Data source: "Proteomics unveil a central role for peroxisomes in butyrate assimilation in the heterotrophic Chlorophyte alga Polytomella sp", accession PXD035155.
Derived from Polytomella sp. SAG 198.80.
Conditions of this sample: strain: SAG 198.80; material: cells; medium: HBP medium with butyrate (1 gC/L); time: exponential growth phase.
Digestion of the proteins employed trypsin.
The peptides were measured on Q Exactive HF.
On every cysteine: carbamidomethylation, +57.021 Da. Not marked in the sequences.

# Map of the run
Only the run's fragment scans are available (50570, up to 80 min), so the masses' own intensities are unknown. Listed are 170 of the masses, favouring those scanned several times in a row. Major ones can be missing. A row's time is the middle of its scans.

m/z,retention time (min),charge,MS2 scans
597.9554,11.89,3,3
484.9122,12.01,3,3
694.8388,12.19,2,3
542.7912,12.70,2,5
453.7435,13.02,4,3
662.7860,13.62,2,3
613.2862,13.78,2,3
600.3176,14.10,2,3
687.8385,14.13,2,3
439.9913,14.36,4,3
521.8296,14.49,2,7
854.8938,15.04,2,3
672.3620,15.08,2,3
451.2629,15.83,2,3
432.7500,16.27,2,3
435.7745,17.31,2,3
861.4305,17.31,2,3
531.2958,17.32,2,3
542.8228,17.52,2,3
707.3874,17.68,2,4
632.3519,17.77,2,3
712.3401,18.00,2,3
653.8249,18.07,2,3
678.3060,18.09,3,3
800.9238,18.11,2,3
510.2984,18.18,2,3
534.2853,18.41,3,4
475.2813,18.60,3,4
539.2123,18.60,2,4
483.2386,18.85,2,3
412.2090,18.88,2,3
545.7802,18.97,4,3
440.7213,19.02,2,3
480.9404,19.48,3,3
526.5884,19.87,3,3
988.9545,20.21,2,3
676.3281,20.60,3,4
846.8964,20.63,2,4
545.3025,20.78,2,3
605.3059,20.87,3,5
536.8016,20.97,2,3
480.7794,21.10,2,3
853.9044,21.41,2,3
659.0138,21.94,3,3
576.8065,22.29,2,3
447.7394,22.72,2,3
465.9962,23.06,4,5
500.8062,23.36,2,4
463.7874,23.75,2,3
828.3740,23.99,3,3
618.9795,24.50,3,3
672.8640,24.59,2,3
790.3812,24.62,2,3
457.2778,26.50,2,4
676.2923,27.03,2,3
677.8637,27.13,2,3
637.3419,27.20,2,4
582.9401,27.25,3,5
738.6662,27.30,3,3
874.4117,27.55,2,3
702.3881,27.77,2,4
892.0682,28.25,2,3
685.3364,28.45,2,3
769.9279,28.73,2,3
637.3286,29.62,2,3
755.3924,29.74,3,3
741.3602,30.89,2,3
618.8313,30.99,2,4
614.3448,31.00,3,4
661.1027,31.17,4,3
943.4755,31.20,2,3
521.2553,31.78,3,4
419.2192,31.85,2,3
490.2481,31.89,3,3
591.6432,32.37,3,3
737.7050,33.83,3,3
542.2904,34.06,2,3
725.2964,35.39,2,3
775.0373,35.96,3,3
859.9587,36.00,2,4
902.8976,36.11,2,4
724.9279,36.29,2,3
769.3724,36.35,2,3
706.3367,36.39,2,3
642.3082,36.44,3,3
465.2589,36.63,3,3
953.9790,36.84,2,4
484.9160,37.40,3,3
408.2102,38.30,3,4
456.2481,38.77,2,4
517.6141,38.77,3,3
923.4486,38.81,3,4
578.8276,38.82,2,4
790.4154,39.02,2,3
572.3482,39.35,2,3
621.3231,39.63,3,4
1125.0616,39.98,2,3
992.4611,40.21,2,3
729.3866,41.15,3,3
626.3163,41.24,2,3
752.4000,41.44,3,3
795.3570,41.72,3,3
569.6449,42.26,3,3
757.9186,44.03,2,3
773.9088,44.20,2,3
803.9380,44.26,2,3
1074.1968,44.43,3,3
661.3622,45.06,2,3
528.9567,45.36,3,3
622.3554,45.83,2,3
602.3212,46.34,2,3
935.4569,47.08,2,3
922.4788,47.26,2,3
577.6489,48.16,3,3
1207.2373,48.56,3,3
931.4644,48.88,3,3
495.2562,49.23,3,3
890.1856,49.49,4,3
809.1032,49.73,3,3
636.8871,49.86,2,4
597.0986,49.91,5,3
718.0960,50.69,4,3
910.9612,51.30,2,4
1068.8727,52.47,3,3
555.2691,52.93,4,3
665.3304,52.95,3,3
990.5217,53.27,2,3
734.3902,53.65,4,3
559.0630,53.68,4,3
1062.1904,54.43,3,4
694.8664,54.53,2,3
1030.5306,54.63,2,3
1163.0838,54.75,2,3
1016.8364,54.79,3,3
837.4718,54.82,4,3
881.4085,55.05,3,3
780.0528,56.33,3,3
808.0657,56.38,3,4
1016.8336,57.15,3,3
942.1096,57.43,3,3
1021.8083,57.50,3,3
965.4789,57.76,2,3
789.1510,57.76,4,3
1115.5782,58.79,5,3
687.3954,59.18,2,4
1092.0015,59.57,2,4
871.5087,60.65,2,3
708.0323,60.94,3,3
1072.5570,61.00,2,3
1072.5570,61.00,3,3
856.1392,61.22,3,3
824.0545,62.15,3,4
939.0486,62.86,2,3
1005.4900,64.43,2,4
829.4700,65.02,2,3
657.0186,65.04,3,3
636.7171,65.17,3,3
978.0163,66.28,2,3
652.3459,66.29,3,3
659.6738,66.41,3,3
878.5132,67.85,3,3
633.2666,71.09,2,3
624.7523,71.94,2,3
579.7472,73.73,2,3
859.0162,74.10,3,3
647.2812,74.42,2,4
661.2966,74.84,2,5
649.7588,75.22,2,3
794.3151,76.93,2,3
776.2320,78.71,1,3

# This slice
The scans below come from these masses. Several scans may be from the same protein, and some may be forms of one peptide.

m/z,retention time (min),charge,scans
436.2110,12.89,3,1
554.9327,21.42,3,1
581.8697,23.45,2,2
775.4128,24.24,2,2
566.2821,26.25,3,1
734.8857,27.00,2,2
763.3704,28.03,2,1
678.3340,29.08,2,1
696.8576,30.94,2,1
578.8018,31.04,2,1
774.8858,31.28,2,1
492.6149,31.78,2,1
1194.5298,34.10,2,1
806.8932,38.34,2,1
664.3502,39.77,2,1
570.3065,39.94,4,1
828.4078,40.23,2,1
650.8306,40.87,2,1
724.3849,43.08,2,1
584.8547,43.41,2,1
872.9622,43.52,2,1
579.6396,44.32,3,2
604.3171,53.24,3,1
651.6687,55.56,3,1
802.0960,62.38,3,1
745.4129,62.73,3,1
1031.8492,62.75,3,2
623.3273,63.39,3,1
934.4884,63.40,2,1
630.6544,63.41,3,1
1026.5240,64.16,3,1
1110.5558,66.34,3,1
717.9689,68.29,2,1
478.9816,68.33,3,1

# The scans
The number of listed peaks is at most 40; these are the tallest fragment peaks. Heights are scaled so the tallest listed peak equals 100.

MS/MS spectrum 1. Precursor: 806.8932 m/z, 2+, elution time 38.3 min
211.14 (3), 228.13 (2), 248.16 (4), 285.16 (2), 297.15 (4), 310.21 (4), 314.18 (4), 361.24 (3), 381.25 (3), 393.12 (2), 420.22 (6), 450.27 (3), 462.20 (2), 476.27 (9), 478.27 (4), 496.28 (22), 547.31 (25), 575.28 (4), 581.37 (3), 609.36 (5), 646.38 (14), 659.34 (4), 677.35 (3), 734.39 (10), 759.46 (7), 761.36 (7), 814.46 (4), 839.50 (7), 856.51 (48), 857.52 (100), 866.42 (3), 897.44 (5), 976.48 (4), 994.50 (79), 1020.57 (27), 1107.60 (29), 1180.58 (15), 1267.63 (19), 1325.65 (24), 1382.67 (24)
What it could be:
* VGSTSWPYGSGIWSK with an M+1 precursor (confidence 0.99)
From: Tryptophan synthase beta chain-like PALP domain-containing protein (PPAR00522_LOCUS4656, A0A7S0UTX5, Polytomella parva)
Assignments: y3 (420.22), internal STSW (462.20), internal PYGSGI (575.28), y6-18 (659.34), y6 (677.35), y7 (734.39), y8 (897.44), y9-18 (976.48), y9 (994.50), y10 (1180.58), y11 (1267.63)

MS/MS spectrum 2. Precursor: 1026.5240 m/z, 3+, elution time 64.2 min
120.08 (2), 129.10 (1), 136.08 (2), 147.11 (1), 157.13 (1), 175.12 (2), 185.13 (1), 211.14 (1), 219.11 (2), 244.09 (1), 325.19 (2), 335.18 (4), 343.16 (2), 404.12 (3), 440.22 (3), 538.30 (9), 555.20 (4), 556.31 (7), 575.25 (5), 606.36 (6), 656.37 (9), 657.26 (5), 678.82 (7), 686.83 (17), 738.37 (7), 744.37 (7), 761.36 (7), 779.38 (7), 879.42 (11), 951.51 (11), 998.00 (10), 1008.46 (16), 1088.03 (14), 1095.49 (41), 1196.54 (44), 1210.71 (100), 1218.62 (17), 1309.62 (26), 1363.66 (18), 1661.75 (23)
What it could be:
* ALSQGVQATLCNEVLIALTSETEQSVGMK (confidence 0.90)
From: TOG domain-containing protein (PPAR00522_LOCUS16125, A0A7S0VCH6, Polytomella parva)
Assignments: y1-18 (129.10), y1 (147.11), a2 (157.13), b2 (185.13), internal NE (244.09), y3 (335.18), internal NEV (343.16), internal CNE (404.12), y8(2+) (440.22), b6-18 (538.30), b6 (556.31), b8-17 (738.37), y7-17 (761.36), y8 (879.42), b10-18 (951.51), y9 (1008.46), y10 (1095.49), y11 (1196.54), y12 (1309.62), y13-17 (1363.66)

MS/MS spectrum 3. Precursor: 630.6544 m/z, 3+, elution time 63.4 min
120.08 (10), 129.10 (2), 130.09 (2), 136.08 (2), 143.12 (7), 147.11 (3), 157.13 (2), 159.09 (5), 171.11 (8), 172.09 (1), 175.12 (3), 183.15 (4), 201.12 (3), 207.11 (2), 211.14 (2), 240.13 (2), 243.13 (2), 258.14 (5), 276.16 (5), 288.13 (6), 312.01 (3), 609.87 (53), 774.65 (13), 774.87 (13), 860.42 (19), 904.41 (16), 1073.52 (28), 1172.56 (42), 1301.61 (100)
What it could be:
* VAASFIEVFEDASLLEK, carrying a sodium ion in place of a proton (+21.982 Da) at an undetermined site (confidence 0.40)
From: TOG domain-containing protein (PPAR00522_LOCUS16125, A0A7S0VCH6, Polytomella parva), if the peptide is right
Assignments: immonium F (120.08), y1-18 (129.10), y1-17 (130.09), a2 (143.12), y1 (147.11), b2 (171.11), internal SL (201.12), internal IE (243.13), y2-18 (258.14), y2 (276.16), y15(2+) (860.42), y9 (1073.52), y10 (1172.56), b12 (1301.61)

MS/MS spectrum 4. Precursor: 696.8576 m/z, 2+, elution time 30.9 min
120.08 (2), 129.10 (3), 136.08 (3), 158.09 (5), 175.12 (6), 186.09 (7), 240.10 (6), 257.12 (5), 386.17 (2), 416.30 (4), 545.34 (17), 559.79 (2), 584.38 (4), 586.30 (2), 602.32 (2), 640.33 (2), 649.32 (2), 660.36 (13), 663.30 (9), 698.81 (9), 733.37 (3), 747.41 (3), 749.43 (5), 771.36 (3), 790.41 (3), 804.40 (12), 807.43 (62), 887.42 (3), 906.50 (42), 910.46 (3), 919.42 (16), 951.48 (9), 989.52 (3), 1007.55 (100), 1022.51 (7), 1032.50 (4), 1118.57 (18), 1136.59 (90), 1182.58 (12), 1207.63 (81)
What it could be:
* NAAETVFDELKR (confidence 0.99)
From: TOG domain-containing protein (PPAR00522_LOCUS16125, A0A7S0VCH6, Polytomella parva)
Assignments: immonium F (120.08), a2 (158.09), y1 (175.12), b2 (186.09), b3 (257.12), b4 (386.17), y3 (416.30), y4 (545.34), y9-18(2+) (559.79), y5 (660.36), y6-17 (790.41), y6 (807.43), y7 (906.50), y8 (1007.55), y9-18 (1118.57), y9 (1136.59), y10 (1207.63)

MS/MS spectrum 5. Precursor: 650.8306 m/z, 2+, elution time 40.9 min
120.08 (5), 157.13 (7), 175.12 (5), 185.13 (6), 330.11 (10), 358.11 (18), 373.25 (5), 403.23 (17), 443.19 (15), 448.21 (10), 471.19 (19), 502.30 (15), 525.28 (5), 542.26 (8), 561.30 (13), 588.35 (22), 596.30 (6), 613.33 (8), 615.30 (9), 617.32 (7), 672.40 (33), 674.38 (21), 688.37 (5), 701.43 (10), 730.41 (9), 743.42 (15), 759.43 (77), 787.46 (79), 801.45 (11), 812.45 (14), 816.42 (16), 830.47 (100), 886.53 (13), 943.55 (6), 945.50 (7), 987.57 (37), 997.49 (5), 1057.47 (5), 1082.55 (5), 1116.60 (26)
What it could be: none found

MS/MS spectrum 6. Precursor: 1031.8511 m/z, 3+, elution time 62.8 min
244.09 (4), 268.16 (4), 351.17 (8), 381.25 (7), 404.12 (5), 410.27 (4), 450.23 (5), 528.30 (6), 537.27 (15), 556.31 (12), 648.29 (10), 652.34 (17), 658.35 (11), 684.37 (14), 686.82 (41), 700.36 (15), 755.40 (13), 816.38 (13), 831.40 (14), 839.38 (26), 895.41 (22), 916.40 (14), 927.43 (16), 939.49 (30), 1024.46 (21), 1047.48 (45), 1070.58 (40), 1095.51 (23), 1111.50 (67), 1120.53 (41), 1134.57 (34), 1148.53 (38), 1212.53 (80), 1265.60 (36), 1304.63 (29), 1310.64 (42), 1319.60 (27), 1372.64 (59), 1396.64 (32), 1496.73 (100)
Against scan 2, the neutral mass is about 15.98 Da heavier. The peaks in common include scan 2's b6. Shifted by that mass: scan 2's y8 to 895.41, y9 to 1024.46, y10 to 1111.50, y11 to 1212.53.
What it could be:
* ALSQGVQATLCNEVLIALTSETEQSVGM[Oxidation]K (confidence 0.90)
From: TOG domain-containing protein (PPAR00522_LOCUS16125, A0A7S0VCH6, Polytomella parva)
Assignments: y3 (351.17), y4 (450.23), y5 (537.27), b6 (556.31), y6-17 (648.29), b7 (684.37), b8 (755.40), y8 (895.41), y9 (1024.46), y10 (1111.50), y11 (1212.53), y24-17(2+) (1310.64), b13 (1372.64), y13 (1396.64)

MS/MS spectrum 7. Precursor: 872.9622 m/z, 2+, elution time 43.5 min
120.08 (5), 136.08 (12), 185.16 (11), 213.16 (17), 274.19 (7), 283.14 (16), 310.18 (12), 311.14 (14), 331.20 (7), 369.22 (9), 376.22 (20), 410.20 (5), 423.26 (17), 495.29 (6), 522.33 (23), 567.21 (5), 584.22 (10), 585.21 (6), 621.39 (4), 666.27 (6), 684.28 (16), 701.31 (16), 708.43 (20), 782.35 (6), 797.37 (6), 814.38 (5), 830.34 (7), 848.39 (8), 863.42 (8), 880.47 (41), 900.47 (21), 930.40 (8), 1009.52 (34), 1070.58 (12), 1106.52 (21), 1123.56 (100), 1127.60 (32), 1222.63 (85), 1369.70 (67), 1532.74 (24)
What it could be:
* VLYFVNEGDSVVLYK (confidence 0.99)
From: TOG domain-containing protein (PPAR00522_LOCUS16125, A0A7S0VCH6, Polytomella parva)
Assignments: immonium F (120.08), immonium Y (136.08), a2 (185.16), b2 (213.16), internal YF-28 (283.14), y2 (310.18), internal YF (311.14), b3 (376.22), internal YFV (410.20), y3 (423.26), y4 (522.33), y5 (621.39), y6 (708.43), y8 (880.47), y9 (1009.52), b10-18 (1106.52), y10 (1123.56), y11 (1222.63), y12 (1369.70)

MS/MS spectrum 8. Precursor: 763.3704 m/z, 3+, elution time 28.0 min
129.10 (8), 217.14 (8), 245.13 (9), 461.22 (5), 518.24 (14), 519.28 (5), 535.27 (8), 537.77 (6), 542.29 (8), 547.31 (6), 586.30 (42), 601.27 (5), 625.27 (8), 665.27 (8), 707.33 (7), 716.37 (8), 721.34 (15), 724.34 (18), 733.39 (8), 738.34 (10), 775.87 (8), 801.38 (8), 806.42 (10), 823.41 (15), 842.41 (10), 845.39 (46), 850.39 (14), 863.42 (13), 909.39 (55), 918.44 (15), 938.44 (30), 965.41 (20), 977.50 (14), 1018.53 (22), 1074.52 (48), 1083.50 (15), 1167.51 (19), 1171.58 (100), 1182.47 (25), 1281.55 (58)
What it could be:
* WNEASSQELAPPEDSVVVDSK with an M+1 precursor (confidence 0.55)
From: VHS domain-containing protein (PPAR00522_LOCUS4431, A0A7S0YBW1, Polytomella parva), if the peptide is right
Assignments: y1-18 (129.10), y10(2+) (537.77), y5 (547.31), y11(2+) (586.30), y10 (1074.52), y11 (1171.58)

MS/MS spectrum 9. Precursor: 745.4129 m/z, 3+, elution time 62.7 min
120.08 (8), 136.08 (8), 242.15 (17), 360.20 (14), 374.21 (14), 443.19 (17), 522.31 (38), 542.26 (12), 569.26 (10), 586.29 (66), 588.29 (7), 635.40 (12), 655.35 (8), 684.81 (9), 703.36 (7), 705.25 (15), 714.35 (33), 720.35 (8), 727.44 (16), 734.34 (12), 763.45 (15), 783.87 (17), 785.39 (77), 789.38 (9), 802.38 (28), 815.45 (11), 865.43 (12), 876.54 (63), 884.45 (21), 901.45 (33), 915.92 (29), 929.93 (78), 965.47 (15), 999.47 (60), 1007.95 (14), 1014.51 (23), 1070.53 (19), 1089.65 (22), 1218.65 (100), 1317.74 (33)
What it could be:
* LQVAAAAEYVENVLQLPLHR (confidence 0.90)
From: C2 Aida-type domain-containing protein (PPAR00522_LOCUS1287, A0A7S0UKK5, Polytomella parva)
Assignments: immonium Y (136.08), b2 (242.15), y4 (522.31), y5 (635.40), y6 (763.45), y7 (876.54), y9 (1089.65), y11 (1317.74)

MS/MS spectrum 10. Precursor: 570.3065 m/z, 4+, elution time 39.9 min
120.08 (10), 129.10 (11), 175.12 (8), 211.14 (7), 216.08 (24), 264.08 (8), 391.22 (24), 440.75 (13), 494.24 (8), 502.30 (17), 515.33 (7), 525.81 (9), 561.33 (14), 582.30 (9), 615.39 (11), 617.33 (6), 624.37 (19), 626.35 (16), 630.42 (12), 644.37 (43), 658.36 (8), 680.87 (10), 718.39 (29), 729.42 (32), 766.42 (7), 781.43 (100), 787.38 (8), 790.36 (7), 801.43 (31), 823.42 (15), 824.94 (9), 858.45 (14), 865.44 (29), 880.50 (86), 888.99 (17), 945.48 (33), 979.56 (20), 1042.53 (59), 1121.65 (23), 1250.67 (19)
What it could be:
* CMPLKGDLLEAAVVHEQLVR (confidence 0.99)
From: TOG domain-containing protein (PPAR00522_LOCUS16125, A0A7S0VCH6, Polytomella parva)
Assignments: y1 (175.12), internal PL (211.14), a2 (264.08), y6(2+) (391.22), y7(2+) (440.75), internal VHEQ (494.24), y4 (515.33), y9(2+) (525.81), y10(2+) (561.33), y11-17(2+) (617.33), internal PLKGDL (624.37), y5-18 (626.35), y5 (644.37), y6 (781.43), y15(2+) (824.94), y7 (880.50), y16(2+) (888.99), y8 (979.56), y10 (1121.65), y11 (1250.67)

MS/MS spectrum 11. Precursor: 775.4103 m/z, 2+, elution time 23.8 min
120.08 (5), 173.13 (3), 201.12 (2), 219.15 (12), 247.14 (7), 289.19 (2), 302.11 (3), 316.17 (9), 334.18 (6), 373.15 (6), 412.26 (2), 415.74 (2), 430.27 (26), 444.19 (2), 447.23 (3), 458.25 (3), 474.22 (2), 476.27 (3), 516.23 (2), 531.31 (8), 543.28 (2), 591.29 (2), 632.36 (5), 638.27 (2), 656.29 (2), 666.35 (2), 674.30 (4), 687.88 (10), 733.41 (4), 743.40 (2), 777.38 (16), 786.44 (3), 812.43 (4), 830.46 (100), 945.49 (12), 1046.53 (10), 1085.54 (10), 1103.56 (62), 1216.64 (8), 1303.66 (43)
What it could be:
* FVSLGTDPTTTPSVK (confidence 0.99)
From: VHS domain-containing protein (PPAR00522_LOCUS4431, A0A7S0YBW1, Polytomella parva)
Assignments: immonium F (120.08), internal SL-28 (173.13), internal SL (201.12), a2 (219.15), b2 (247.14), b3-18 (316.17), b3 (334.18), y4-18 (412.26), y8(2+) (415.74), y4 (430.27), y5 (531.31), y11-18(2+) (543.28), y6 (632.36), y7 (733.41), y8 (830.46), y9 (945.49), y10 (1046.53), y11-18 (1085.54), y11 (1103.56), y12 (1216.64), y13 (1303.66)

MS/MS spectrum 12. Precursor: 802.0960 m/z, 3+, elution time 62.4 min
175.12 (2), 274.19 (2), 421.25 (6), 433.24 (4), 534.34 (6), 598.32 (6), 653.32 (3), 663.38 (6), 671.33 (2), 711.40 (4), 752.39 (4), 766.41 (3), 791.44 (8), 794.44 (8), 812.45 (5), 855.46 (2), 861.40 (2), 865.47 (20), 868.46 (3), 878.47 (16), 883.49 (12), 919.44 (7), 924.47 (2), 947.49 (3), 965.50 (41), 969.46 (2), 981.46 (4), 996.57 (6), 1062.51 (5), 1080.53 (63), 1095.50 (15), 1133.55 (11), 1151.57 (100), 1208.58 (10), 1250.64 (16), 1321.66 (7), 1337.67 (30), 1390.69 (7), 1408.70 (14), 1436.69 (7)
What it could be:
* IVQEGALTALASVADSSQELFVR (confidence 0.99)
From: TOG domain-containing protein (PPAR00522_LOCUS16125, A0A7S0VCH6, Polytomella parva)
Assignments: y1 (175.12), y2 (274.19), y3 (421.25), y4 (534.34), b6 (598.32), y5 (663.38), b7 (711.40), y14-18(2+) (752.39), y6 (791.44), b8-18 (794.44), b8 (812.45), b9-18 (865.47), y7 (878.47), b9 (883.49), y8-18 (947.49), y8 (965.50), b10 (996.57), y9-18 (1062.51), y9 (1080.53), y10-18 (1133.55), y10 (1151.57), y11 (1250.64), y12 (1337.67), y13-18 (1390.69), y13 (1408.70)

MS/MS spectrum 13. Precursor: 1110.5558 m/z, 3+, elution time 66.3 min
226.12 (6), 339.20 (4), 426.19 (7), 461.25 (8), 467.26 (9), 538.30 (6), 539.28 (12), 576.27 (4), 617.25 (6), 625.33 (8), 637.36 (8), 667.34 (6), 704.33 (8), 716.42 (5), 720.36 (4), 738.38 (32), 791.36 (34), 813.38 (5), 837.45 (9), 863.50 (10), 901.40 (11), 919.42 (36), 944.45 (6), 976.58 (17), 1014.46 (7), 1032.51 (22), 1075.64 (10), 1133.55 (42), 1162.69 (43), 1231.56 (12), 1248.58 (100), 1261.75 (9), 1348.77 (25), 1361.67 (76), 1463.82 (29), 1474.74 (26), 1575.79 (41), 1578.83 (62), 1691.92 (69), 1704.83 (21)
What it could be:
* [Acetyl]-ASPQLQAVITSPENFETLIDTLQSQDNTAR (confidence 0.99)
From: TOG domain-containing protein (PPAR00522_LOCUS16125, A0A7S0VCH6, Polytomella parva)
Assignments: internal PQ (226.12), internal PQL (339.20), b4 (426.19), y4 (461.25), internal PQLQ (467.26), internal PQLQA (538.30), b5 (539.28), y5 (576.27), internal PENFE (617.25), internal PQLQAV (637.36), b6 (667.34), y6 (704.33), b7-18 (720.36), b7 (738.38), y7 (791.36), b8 (837.45), y8 (919.42), y9 (1032.51), y10 (1133.55), y11-17 (1231.56), y11 (1248.58), y12 (1361.67), y13 (1474.74), y14 (1575.79), y15 (1704.83)

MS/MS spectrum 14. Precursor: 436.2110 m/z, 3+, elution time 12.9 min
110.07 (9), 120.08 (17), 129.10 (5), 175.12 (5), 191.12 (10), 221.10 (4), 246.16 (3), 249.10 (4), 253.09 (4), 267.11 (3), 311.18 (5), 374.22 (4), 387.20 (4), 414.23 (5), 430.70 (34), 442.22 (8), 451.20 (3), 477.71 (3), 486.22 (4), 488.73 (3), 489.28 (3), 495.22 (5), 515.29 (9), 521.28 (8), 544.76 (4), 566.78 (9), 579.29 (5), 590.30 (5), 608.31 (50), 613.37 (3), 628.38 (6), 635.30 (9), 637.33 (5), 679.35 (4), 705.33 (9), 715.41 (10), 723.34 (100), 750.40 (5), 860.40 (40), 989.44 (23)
What it could be:
* AFVEHDSFQAR (confidence 0.99)
From: VHS domain-containing protein (PPAR00522_LOCUS4431, A0A7S0YBW1, Polytomella parva)
Assignments: immonium H (110.07), immonium F (120.08), y1 (175.12), a2 (191.12), y2 (246.16), internal EH-18 (249.10), internal HD (253.09), internal EH (267.11), y3 (374.22), y7(2+) (430.70), y8-18(2+) (486.22), y8(2+) (495.22), y4 (521.28), y9(2+) (544.76), y5-18 (590.30), y5 (608.31), y6-18 (705.33), y6 (723.34), y7 (860.40), y8 (989.44)

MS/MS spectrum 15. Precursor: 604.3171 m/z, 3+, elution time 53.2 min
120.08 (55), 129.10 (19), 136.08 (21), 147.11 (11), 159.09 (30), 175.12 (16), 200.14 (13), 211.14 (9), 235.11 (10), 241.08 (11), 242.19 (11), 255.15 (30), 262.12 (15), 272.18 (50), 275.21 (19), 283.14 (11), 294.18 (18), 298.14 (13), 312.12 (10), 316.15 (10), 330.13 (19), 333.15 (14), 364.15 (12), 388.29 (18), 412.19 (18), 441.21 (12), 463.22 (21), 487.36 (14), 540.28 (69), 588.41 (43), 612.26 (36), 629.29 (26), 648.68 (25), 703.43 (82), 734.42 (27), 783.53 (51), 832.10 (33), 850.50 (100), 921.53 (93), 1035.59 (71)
What it could be:
* WIEEAFNAFDTVLKK (confidence 0.99)
From: TOG domain-containing protein (PPAR00522_LOCUS16125, A0A7S0VCH6, Polytomella parva)
Assignments: immonium F (120.08), y1-18 (129.10), y1 (147.11), immonium W (159.09), internal LK (242.19), internal FN (262.12), a2 (272.18), y2 (275.21), internal EEA-18 (312.12), internal EEA (330.13), internal AFN (333.15), internal FDT (364.15), y3 (388.29), internal FDTV (463.22), y4 (487.36), y5 (588.41), b5 (629.29), y6 (703.43), y7 (850.50), y8 (921.53), y9 (1035.59)

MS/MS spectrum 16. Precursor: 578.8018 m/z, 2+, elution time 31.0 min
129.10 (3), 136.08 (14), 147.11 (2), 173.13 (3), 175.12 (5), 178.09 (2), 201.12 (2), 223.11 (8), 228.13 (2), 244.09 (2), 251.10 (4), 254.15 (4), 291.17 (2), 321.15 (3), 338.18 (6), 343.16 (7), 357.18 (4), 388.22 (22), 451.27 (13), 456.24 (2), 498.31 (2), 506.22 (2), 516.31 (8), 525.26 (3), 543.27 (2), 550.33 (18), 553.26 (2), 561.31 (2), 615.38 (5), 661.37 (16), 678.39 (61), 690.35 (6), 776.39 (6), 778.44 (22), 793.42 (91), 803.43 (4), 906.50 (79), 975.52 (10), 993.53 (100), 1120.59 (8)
What it could be:
* YSLDQVIYR (confidence 0.99)
From: Tryptophan synthase beta chain-like PALP domain-containing protein (PPAR00522_LOCUS4656, A0A7S0UTX5, Polytomella parva)
Assignments: immonium Y (136.08), internal SL-28 (173.13), y1 (175.12), internal SL (201.12), a2 (223.11), internal QV (228.13), internal DQ (244.09), b2 (251.10), y2-17 (321.15), y2 (338.18), internal DQV (343.16), internal LDQ (357.18), y3 (451.27), internal LDQV (456.24), y4 (550.33), y5-17 (661.37), y5 (678.39), y6-17 (776.39), y6 (793.42), y7 (906.50), y8-18 (975.52), y8 (993.53)

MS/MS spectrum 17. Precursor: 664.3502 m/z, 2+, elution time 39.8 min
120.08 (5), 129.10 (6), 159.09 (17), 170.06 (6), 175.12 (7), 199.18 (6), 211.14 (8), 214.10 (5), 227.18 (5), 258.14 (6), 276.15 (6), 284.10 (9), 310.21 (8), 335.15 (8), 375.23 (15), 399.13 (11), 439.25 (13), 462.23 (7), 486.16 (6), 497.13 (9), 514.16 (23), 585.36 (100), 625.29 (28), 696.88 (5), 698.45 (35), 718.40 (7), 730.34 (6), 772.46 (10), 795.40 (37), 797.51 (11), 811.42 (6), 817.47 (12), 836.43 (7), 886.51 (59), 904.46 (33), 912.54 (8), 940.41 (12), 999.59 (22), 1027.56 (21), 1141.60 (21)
What it could be:
* WNDDVLPLVEK (confidence 0.99)
From: TOG domain-containing protein (PPAR00522_LOCUS16125, A0A7S0VCH6, Polytomella parva)
Assignments: y1-18 (129.10), immonium W (159.09), internal LP (211.14), y2-18 (258.14), y2 (276.15), b2-17 (284.10), internal VLP (310.21), y3 (375.23), b3-17 (399.13), internal PLVE (439.25), b4-17 (514.16), y5 (585.36), y6 (698.45), y7 (797.51), y8 (912.54), y9 (1027.56), y10 (1141.60)

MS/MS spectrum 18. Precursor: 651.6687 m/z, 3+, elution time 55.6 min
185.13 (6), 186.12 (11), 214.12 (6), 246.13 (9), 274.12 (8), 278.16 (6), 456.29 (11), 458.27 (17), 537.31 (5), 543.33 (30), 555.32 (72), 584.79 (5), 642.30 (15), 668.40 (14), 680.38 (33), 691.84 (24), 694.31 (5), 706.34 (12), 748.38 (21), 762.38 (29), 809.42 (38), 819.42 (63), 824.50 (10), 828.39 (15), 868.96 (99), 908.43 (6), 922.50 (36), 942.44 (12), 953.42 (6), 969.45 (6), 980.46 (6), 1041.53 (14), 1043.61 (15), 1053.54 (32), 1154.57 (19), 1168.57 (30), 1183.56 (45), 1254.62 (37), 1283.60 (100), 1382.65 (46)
What it could be:
* IAICLVDDMLEHSPLAR (confidence 0.99)
From: TOG domain-containing protein (PPAR00522_LOCUS16125, A0A7S0VCH6, Polytomella parva)
Assignments: b2 (185.13), internal IC-28 (246.13), internal IC (274.12), y4 (456.29), y5 (543.33), y10(2+) (584.79), y11(2+) (642.30), y6 (680.38), y12(2+) (691.84), y13(2+) (748.38), y7 (809.42), y14(2+) (828.39), y8 (922.50), y9 (1053.54), y10 (1168.57), y11 (1283.60), y12 (1382.65)

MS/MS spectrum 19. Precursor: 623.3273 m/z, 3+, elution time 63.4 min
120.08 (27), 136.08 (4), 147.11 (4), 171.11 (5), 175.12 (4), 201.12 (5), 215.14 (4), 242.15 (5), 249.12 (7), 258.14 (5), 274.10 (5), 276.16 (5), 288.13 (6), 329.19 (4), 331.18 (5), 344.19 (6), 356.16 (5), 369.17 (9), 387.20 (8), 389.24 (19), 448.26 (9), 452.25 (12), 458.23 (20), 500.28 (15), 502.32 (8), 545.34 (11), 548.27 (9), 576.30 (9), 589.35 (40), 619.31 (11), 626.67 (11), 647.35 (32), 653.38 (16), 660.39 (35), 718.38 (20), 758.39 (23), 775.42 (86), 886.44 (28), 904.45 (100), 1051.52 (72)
What it could be:
* VAASFIEVFEDASLLEK (confidence 0.99)
From: TOG domain-containing protein (PPAR00522_LOCUS16125, A0A7S0VCH6, Polytomella parva)
Assignments: immonium F (120.08), y1 (147.11), b2 (171.11), internal SL (201.12), b3 (242.15), y2-18 (258.14), internal DAS (274.10), y2 (276.16), b4 (329.19), y3 (389.24), b5-18 (458.23), y4 (502.32), y5 (589.35), y6 (660.39), b7 (718.38), y7-17 (758.39), y7 (775.42), y8-18 (886.44), y8 (904.45), y9 (1051.52)

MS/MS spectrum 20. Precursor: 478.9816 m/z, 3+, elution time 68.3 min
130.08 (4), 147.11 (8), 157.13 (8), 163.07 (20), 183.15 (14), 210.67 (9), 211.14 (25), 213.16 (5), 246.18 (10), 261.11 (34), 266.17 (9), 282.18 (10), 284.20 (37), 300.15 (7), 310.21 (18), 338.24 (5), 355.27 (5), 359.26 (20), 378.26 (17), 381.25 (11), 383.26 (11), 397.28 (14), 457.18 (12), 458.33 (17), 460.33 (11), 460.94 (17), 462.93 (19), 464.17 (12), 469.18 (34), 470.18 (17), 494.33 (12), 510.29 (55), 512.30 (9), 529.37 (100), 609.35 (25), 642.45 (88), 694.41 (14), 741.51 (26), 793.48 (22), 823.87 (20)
What it could be:
* LAPLVAEVLAVLVK (confidence 0.98)
From: TOG domain-containing protein (PPAR00522_LOCUS16125, A0A7S0VCH6, Polytomella parva)
Assignments: y1-17 (130.08), y1 (147.11), a2 (157.13), internal PL-28 (183.15), internal PL (211.14), internal LV (213.16), y2 (246.18), b3 (282.18), internal LVA (284.20), internal VAE (300.15), internal PLV (310.21), y3 (359.26), internal APLV (381.25), internal VLAV (383.26), internal LAVL (397.28), y4 (458.33), b5 (494.33), internal PLVAE (510.29), y5 (529.37), internal PLVAEV (609.35), y6 (642.45), b7 (694.41), y7 (741.51), b8 (793.48)

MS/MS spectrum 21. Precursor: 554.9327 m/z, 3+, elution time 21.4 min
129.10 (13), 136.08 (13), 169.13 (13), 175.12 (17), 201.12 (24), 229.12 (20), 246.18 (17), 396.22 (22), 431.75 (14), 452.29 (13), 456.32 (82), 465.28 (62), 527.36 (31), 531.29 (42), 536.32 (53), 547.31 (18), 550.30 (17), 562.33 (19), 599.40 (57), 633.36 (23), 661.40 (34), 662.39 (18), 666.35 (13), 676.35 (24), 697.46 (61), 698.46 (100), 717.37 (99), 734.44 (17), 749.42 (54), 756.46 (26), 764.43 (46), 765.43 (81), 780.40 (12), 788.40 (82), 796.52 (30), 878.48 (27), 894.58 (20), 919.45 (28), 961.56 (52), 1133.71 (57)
What it could be: no confident match

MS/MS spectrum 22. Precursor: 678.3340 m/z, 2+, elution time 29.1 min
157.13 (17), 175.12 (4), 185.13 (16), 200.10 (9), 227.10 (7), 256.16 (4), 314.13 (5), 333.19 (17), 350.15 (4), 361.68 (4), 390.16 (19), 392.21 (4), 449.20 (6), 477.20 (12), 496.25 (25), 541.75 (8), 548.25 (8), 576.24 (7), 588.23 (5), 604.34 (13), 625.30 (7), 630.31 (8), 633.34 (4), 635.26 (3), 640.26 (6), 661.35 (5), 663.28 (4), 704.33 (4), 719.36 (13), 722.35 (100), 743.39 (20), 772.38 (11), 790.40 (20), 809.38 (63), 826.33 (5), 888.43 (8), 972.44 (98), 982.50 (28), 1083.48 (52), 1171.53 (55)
What it could be:
* ALAQYSPEYWK (confidence 0.99)
From: Tryptophan synthase beta chain-like PALP domain-containing protein (PPAR00522_LOCUS4656, A0A7S0UTX5, Polytomella parva)
Assignments: a2 (157.13), b2 (185.13), internal AQ (200.10), internal PE (227.10), b3 (256.16), internal SPE (314.13), y2 (333.19), internal YW (350.15), y5(2+) (361.68), internal PEY (390.16), internal YSPE (477.20), y3 (496.25), y8-18(2+) (541.75), internal PEYW (576.24), y4 (625.30), y5-18 (704.33), y5 (722.35), y6 (809.38), y7 (972.44), y8-17 (1083.48), y9 (1171.53)

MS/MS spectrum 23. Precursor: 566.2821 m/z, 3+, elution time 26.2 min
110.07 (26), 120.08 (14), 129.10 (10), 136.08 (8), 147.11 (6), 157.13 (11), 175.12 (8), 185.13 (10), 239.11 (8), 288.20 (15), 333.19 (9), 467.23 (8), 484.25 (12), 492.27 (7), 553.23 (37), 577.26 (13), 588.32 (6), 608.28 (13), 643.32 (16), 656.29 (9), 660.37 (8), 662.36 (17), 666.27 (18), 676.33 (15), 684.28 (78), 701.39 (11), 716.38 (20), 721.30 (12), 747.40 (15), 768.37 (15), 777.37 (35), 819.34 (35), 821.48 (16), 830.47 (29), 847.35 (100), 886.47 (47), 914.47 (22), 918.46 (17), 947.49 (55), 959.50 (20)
What it could be:
* FGKENLNM[Oxidation]SDLWVK (confidence 0.90)
From: Tryptophan synthase beta chain-like PALP domain-containing protein (PPAR00522_LOCUS4656, A0A7S0UTX5, Polytomella parva)
Assignments: immonium F (120.08), y1-18 (129.10), y1 (147.11), b3 (333.19), y5 (660.37), y6 (747.40)

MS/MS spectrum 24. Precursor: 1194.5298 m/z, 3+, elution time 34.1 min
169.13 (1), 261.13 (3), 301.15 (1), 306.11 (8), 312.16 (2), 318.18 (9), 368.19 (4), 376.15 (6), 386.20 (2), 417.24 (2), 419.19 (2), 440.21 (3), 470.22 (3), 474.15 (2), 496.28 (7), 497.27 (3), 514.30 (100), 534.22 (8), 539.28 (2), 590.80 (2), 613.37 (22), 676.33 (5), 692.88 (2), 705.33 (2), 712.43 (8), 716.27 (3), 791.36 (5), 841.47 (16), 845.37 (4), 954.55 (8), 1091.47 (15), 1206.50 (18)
What it could be:
* SAM[Oxidation]LDPDVQVHDANDDLDDADDQDLEVVPVGNK with an M+1 precursor (confidence 0.45)
* SAM[Oxidation]LDPDVQVHDAN[Deamidated]DDLDDADDQDLEVVPVGNK (confidence 0.30)
* SAM[Oxidation]LDPDVQ[Deamidated]VHDANDDLDDADDQDLEVVPVGNK (confidence 0.05)
* SAM[Oxidation]LDPDVQVHDANDDLDDADDQ[Deamidated]DLEVVPVGNK (confidence 0.05)
From: TOG domain-containing protein (PPAR00522_LOCUS16125, A0A7S0VCH6, Polytomella parva)
Assignments, taking the likeliest candidate: internal M[Oxidation]L (261.13), y3-17 (301.15), b3 (306.11), internal PDV (312.16), y3 (318.18), internal PVGN (368.19), internal M[Oxidation]LD (376.15), y4 (417.24), b4 (419.19), internal PDVQ (440.21), b5-64 (470.22), internal DDQD (474.15), y5-17 (497.27), y5 (514.30), b5 (534.22), internal PDVQV (539.28), y6 (613.37), y7 (712.43), y8 (841.47), b8 (845.37), y9 (954.55)

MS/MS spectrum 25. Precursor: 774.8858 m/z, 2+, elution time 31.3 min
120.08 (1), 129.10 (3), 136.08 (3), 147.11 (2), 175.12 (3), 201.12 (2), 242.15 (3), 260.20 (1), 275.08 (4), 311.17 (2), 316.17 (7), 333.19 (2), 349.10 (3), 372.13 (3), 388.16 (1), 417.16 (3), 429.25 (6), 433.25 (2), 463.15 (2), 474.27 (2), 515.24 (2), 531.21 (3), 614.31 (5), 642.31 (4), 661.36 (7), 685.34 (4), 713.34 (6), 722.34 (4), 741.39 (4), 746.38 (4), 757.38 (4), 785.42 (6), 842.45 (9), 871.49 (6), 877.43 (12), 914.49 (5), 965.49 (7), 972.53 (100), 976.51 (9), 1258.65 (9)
What it could be: no peptide assigned

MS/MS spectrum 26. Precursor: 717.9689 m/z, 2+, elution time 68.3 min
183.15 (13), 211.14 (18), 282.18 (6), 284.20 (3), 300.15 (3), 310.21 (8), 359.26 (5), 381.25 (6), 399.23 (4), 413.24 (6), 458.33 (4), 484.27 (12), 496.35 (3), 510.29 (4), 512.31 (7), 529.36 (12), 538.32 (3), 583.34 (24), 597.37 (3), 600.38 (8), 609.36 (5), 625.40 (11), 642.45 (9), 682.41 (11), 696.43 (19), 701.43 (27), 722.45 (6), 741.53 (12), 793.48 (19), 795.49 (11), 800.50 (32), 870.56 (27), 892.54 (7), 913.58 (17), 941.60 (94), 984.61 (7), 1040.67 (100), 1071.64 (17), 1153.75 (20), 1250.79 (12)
The same neutral mass as scan 20, in a different charge state and at about the same time. Recurring here: that scan's b3, b8, y3, y4, y6 and y7.
What it could be:
* LAPLVAEVLAVLVK (confidence 0.99)
From: TOG domain-containing protein (PPAR00522_LOCUS16125, A0A7S0VCH6, Polytomella parva)
Assignments: internal PL-28 (183.15), internal PL (211.14), b3 (282.18), internal LVA (284.20), internal VAE (300.15), internal PLV (310.21), y3 (359.26), internal APLV (381.25), internal LVAE (413.24), y4 (458.33), internal PLVAE (510.29), internal PLVAEV (609.36), y6 (642.45), y7 (741.53), b8 (793.48), y8 (870.56), y9 (941.60), y10 (1040.67), y11 (1153.75), y12 (1250.79)

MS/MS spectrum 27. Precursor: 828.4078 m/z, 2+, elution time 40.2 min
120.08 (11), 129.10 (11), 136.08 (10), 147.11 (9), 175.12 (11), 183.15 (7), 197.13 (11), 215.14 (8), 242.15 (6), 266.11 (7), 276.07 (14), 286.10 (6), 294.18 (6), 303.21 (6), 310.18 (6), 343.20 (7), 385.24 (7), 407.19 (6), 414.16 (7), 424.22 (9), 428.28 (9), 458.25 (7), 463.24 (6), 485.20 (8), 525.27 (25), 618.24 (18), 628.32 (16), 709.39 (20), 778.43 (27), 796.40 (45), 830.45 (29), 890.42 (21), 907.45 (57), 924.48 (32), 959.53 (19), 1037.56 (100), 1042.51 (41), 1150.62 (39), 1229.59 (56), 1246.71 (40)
What it could be:
* DCTQLLQSALTNYK with an M+1 precursor (confidence 0.99)
From: VHS domain-containing protein (PPAR00522_LOCUS4431, A0A7S0YBW1, Polytomella parva)
Assignments: y1-18 (129.10), immonium Y (136.08), y1 (147.11), internal LT-18 (197.13), internal LT (215.14), internal QL (242.15), b2 (276.07), y2 (310.18), internal TQL (343.20), y3-17 (407.19), y3 (424.22), y4 (525.27), b5 (618.24), y6 (709.39), y7 (796.40), y8-17 (907.45), y8 (924.48), y9 (1037.56)

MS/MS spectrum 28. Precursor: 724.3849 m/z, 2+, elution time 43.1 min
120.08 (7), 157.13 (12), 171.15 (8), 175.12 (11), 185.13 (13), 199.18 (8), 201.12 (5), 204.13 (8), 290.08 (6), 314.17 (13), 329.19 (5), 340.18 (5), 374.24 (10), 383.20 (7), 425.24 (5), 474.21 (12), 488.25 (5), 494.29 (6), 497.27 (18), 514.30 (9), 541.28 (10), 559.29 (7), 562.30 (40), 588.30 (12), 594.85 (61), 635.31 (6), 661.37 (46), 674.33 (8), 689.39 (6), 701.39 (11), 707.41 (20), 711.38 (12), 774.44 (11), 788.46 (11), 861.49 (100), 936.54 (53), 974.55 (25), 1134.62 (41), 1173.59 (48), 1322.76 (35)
What it could be:
* ALECISLVGMAVGK (confidence 0.99)
From: TOG domain-containing protein (PPAR00522_LOCUS16125, A0A7S0VCH6, Polytomella parva)
Assignments: a2 (157.13), b2 (185.13), internal IS (201.12), y2 (204.13), internal EC (290.08), b3 (314.17), y4 (374.24), b4 (474.21), y5-17 (488.25), y11-17(2+) (559.29), y6 (562.30), y7 (661.37), y9 (861.49)

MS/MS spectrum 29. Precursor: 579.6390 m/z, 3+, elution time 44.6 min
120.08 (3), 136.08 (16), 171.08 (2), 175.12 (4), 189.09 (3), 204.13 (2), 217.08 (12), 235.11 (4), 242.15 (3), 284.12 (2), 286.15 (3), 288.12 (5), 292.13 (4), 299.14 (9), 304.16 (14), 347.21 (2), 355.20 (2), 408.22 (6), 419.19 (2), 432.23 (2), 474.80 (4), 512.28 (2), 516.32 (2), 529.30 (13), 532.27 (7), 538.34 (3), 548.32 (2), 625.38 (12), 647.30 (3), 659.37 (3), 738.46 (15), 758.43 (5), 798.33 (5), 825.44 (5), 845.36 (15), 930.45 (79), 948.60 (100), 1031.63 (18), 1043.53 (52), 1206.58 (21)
What it could be:
* YYDTVM[Oxidation]PLLSHILR (confidence 0.90)
From: TOG domain-containing protein (PPAR00522_LOCUS16125, A0A7S0VCH6, Polytomella parva)
Assignments: immonium Y (136.08), y1 (175.12), a2 (299.14), y8(2+) (474.80), y4 (538.34), y9(2+) (548.32), y5 (625.38), y6 (738.46), y8 (948.60), y9-64 (1031.63)

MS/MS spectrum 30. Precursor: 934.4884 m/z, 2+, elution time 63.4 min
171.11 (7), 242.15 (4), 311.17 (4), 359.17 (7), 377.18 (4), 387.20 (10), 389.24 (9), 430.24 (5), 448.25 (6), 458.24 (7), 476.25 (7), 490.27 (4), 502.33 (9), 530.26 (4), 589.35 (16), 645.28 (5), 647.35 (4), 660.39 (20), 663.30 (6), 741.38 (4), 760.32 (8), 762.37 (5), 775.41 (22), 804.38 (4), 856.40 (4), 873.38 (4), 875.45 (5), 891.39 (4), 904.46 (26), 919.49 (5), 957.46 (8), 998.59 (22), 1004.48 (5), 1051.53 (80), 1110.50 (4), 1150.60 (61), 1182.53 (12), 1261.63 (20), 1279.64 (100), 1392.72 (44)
The same neutral mass as scan 19, in a different charge state and at about the same time. Shared peaks include that scan's b3, y3, y4, y5, y6, y7, y8 and y9.
What it could be:
* VAASFIEVFEDASLLEK (confidence 0.99)
From: TOG domain-containing protein (PPAR00522_LOCUS16125, A0A7S0VCH6, Polytomella parva)
Assignments: b2 (171.11), b3 (242.15), b4-18 (311.17), internal AASF (377.18), y3 (389.24), a5 (448.25), b5-18 (458.24), b5 (476.25), y4 (502.33), y5 (589.35), y6 (660.39), y7 (775.41), y8 (904.46), y9 (1051.53), y10 (1150.60), b12-18 (1261.63), b12 (1279.64), y12 (1392.72)

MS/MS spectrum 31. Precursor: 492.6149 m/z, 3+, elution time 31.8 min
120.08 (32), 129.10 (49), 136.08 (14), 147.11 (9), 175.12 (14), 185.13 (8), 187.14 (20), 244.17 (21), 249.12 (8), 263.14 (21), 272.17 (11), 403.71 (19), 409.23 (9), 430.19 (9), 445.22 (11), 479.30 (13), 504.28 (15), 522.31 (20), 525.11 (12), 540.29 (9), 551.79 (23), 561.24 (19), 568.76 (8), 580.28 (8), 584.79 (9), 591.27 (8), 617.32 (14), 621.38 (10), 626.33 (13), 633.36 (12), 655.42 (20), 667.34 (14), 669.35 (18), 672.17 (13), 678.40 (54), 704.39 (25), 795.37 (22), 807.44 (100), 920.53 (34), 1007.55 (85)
What it could be:
* LAAAAASLEGVLHPR (confidence 0.99)
From: Uncharacterized protein (PPAR00522_LOCUS2844, A0A7S0URW4, Polytomella parva)
Assignments: y1 (175.12), b2 (185.13), y2 (272.17), y3 (409.23), y9(2+) (504.28), y4 (522.31), y5 (621.38), y6 (678.40), y7 (807.44), y8 (920.53), y9 (1007.55)

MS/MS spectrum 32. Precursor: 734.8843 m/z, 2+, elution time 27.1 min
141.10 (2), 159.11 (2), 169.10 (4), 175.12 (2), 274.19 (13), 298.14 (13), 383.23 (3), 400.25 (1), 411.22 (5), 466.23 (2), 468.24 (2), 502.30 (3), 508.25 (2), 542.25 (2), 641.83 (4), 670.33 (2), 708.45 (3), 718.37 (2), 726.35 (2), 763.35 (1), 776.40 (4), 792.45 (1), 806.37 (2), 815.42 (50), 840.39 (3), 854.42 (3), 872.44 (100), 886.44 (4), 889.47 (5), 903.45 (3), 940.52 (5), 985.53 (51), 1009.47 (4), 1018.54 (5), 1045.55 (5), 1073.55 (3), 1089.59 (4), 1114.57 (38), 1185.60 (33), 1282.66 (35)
What it could be: no peptide assigned

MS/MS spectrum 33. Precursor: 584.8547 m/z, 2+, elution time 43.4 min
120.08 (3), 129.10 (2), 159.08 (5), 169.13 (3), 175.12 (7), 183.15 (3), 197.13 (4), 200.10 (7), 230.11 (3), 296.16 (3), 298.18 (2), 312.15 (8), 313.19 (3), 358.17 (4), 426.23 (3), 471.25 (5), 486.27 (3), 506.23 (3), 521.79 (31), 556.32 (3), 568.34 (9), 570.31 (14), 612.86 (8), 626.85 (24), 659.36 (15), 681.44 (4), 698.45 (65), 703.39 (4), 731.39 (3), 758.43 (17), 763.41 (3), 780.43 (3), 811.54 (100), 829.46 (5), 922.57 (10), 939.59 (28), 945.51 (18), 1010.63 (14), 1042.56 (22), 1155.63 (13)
What it could be:
* SAAQLLPSLLR (confidence 0.99)
From: TOG domain-containing protein (PPAR00522_LOCUS16125, A0A7S0VCH6, Polytomella parva)
Assignments: b2 (159.08), y1 (175.12), internal AQ (200.10), b3 (230.11), internal LPS (298.18), internal AQL (313.19), b4 (358.17), b5 (471.25), y5-17 (568.34), y6 (698.45), y7 (811.54), y8-17 (922.57), y8 (939.59), y9 (1010.63)

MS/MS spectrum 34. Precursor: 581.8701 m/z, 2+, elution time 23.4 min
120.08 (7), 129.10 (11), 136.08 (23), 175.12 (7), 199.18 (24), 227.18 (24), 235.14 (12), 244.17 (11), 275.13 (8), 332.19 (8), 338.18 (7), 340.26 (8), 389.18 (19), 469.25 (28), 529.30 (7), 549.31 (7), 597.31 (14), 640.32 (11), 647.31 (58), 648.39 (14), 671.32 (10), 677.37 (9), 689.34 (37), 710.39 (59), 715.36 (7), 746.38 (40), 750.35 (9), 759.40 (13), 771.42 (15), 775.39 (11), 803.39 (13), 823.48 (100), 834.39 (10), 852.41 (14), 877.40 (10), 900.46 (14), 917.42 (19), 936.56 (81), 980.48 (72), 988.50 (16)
What it could be:
* LLILLQHGQK (confidence 0.99)
From: TOG domain-containing protein (PPAR00522_LOCUS16125, A0A7S0VCH6, Polytomella parva)
Assignments: y1-18 (129.10), a2 (199.18), b2 (227.18), y3 (332.19), b3 (340.26), y4 (469.25), y5 (597.31), y6 (710.39), y7 (823.48), y8 (936.56)

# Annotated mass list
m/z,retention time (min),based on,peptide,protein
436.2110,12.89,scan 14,AFVEHDSFQAR,VHS domain-containing protein (A0A7S0YBW1)
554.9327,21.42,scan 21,unknown,-
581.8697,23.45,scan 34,LLILLQHGQK,TOG domain-containing protein (A0A7S0VCH6)
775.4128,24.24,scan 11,FVSLGTDPTTTPSVK,VHS domain-containing protein (A0A7S0YBW1)
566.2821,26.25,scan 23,FGKENLNM[Oxidation]SDLWVK,Tryptophan synthase beta chain-like PALP domain-containing protein (A0A7S0UTX5)
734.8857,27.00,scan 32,unknown,-
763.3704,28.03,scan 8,WNEASSQELAPPEDSVVVDSK with an M+1 precursor (uncertain),"VHS domain-containing protein (A0A7S0YBW1), if the peptide is right"
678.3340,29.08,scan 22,ALAQYSPEYWK,Tryptophan synthase beta chain-like PALP domain-containing protein (A0A7S0UTX5)
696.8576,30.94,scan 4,NAAETVFDELKR,TOG domain-containing protein (A0A7S0VCH6)
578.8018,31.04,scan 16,YSLDQVIYR,Tryptophan synthase beta chain-like PALP domain-containing protein (A0A7S0UTX5)
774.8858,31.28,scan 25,unknown,-
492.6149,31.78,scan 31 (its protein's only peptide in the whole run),LAAAAASLEGVLHPR,Uncharacterized protein (A0A7S0URW4) (rests on one peptide)
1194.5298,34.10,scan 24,SAM[Oxidation]LDPDVQVHDANDDLDDADDQDLEVVPVGNK with an M+1 precursor (uncertain),TOG domain-containing protein (A0A7S0VCH6)
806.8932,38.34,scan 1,VGSTSWPYGSGIWSK with an M+1 precursor,Tryptophan synthase beta chain-like PALP domain-containing protein (A0A7S0UTX5)
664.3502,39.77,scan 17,WNDDVLPLVEK,TOG domain-containing protein (A0A7S0VCH6)
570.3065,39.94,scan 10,CMPLKGDLLEAAVVHEQLVR,TOG domain-containing protein (A0A7S0VCH6)
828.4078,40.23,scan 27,DCTQLLQSALTNYK with an M+1 precursor,VHS domain-containing protein (A0A7S0YBW1)
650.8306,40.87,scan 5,unknown,-
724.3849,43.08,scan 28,ALECISLVGMAVGK,TOG domain-containing protein (A0A7S0VCH6)
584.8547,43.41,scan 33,SAAQLLPSLLR,TOG domain-containing protein (A0A7S0VCH6)
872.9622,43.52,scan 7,VLYFVNEGDSVVLYK,TOG domain-containing protein (A0A7S0VCH6)
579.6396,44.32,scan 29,YYDTVM[Oxidation]PLLSHILR,TOG domain-containing protein (A0A7S0VCH6)
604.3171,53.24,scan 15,WIEEAFNAFDTVLKK,TOG domain-containing protein (A0A7S0VCH6)
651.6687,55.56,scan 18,IAICLVDDMLEHSPLAR,TOG domain-containing protein (A0A7S0VCH6)
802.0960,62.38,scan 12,IVQEGALTALASVADSSQELFVR,TOG domain-containing protein (A0A7S0VCH6)
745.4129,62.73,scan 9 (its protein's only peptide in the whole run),LQVAAAAEYVENVLQLPLHR,C2 Aida-type domain-containing protein (A0A7S0UKK5) (rests on one peptide)
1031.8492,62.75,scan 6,ALSQGVQATLCNEVLIALTSETEQSVGM[Oxidation]K,TOG domain-containing protein (A0A7S0VCH6)
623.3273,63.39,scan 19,VAASFIEVFEDASLLEK,TOG domain-containing protein (A0A7S0VCH6)
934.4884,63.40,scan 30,VAASFIEVFEDASLLEK,TOG domain-containing protein (A0A7S0VCH6)
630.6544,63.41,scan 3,VAASFIEVFEDASLLEK + a sodium ion in place of a proton (+21.982 Da) (site open) (only a guess),"TOG domain-containing protein (A0A7S0VCH6), if the peptide is right"
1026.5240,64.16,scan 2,ALSQGVQATLCNEVLIALTSETEQSVGMK,TOG domain-containing protein (A0A7S0VCH6)
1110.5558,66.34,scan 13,[Acetyl]-ASPQLQAVITSPENFETLIDTLQSQDNTAR,TOG domain-containing protein (A0A7S0VCH6)
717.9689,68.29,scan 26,LAPLVAEVLAVLVK,TOG domain-containing protein (A0A7S0VCH6)
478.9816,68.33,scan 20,LAPLVAEVLAVLVK,TOG domain-containing protein (A0A7S0VCH6)

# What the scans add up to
- Scans 1, 16, 22 and 23: 4 peptides of Tryptophan synthase beta chain-like PALP domain-containing protein (PPAR00522_LOCUS4656, A0A7S0UTX5, Polytomella parva). These scans cover residues 70-78, 93-103, 110-124 and 153-166 of its 273 residues.
- Scans 2, 4, 6, 7, 10, 12, 13, 15, 17, 18, 19, 20, 24, 26, 28, 29, 30, 33 and 34: 16 peptides of TOG domain-containing protein (PPAR00522_LOCUS16125, A0A7S0VCH6, Polytomella parva). These scans cover residues 2-43, 75-118, 202-218, 506-552, 566-579, 640-672, 736-746, 813-827, 877-887, 909-925, 1028-1047 and 1056-1069 of its 1150 residues. Scan 3 may belong here too.
- Scans 11, 14 and 27: 3 peptides of VHS domain-containing protein (PPAR00522_LOCUS4431, A0A7S0YBW1, Polytomella parva). These scans cover residues 83-93, 108-122 and 263-276 of its 383 residues. Scan 8 may belong here too.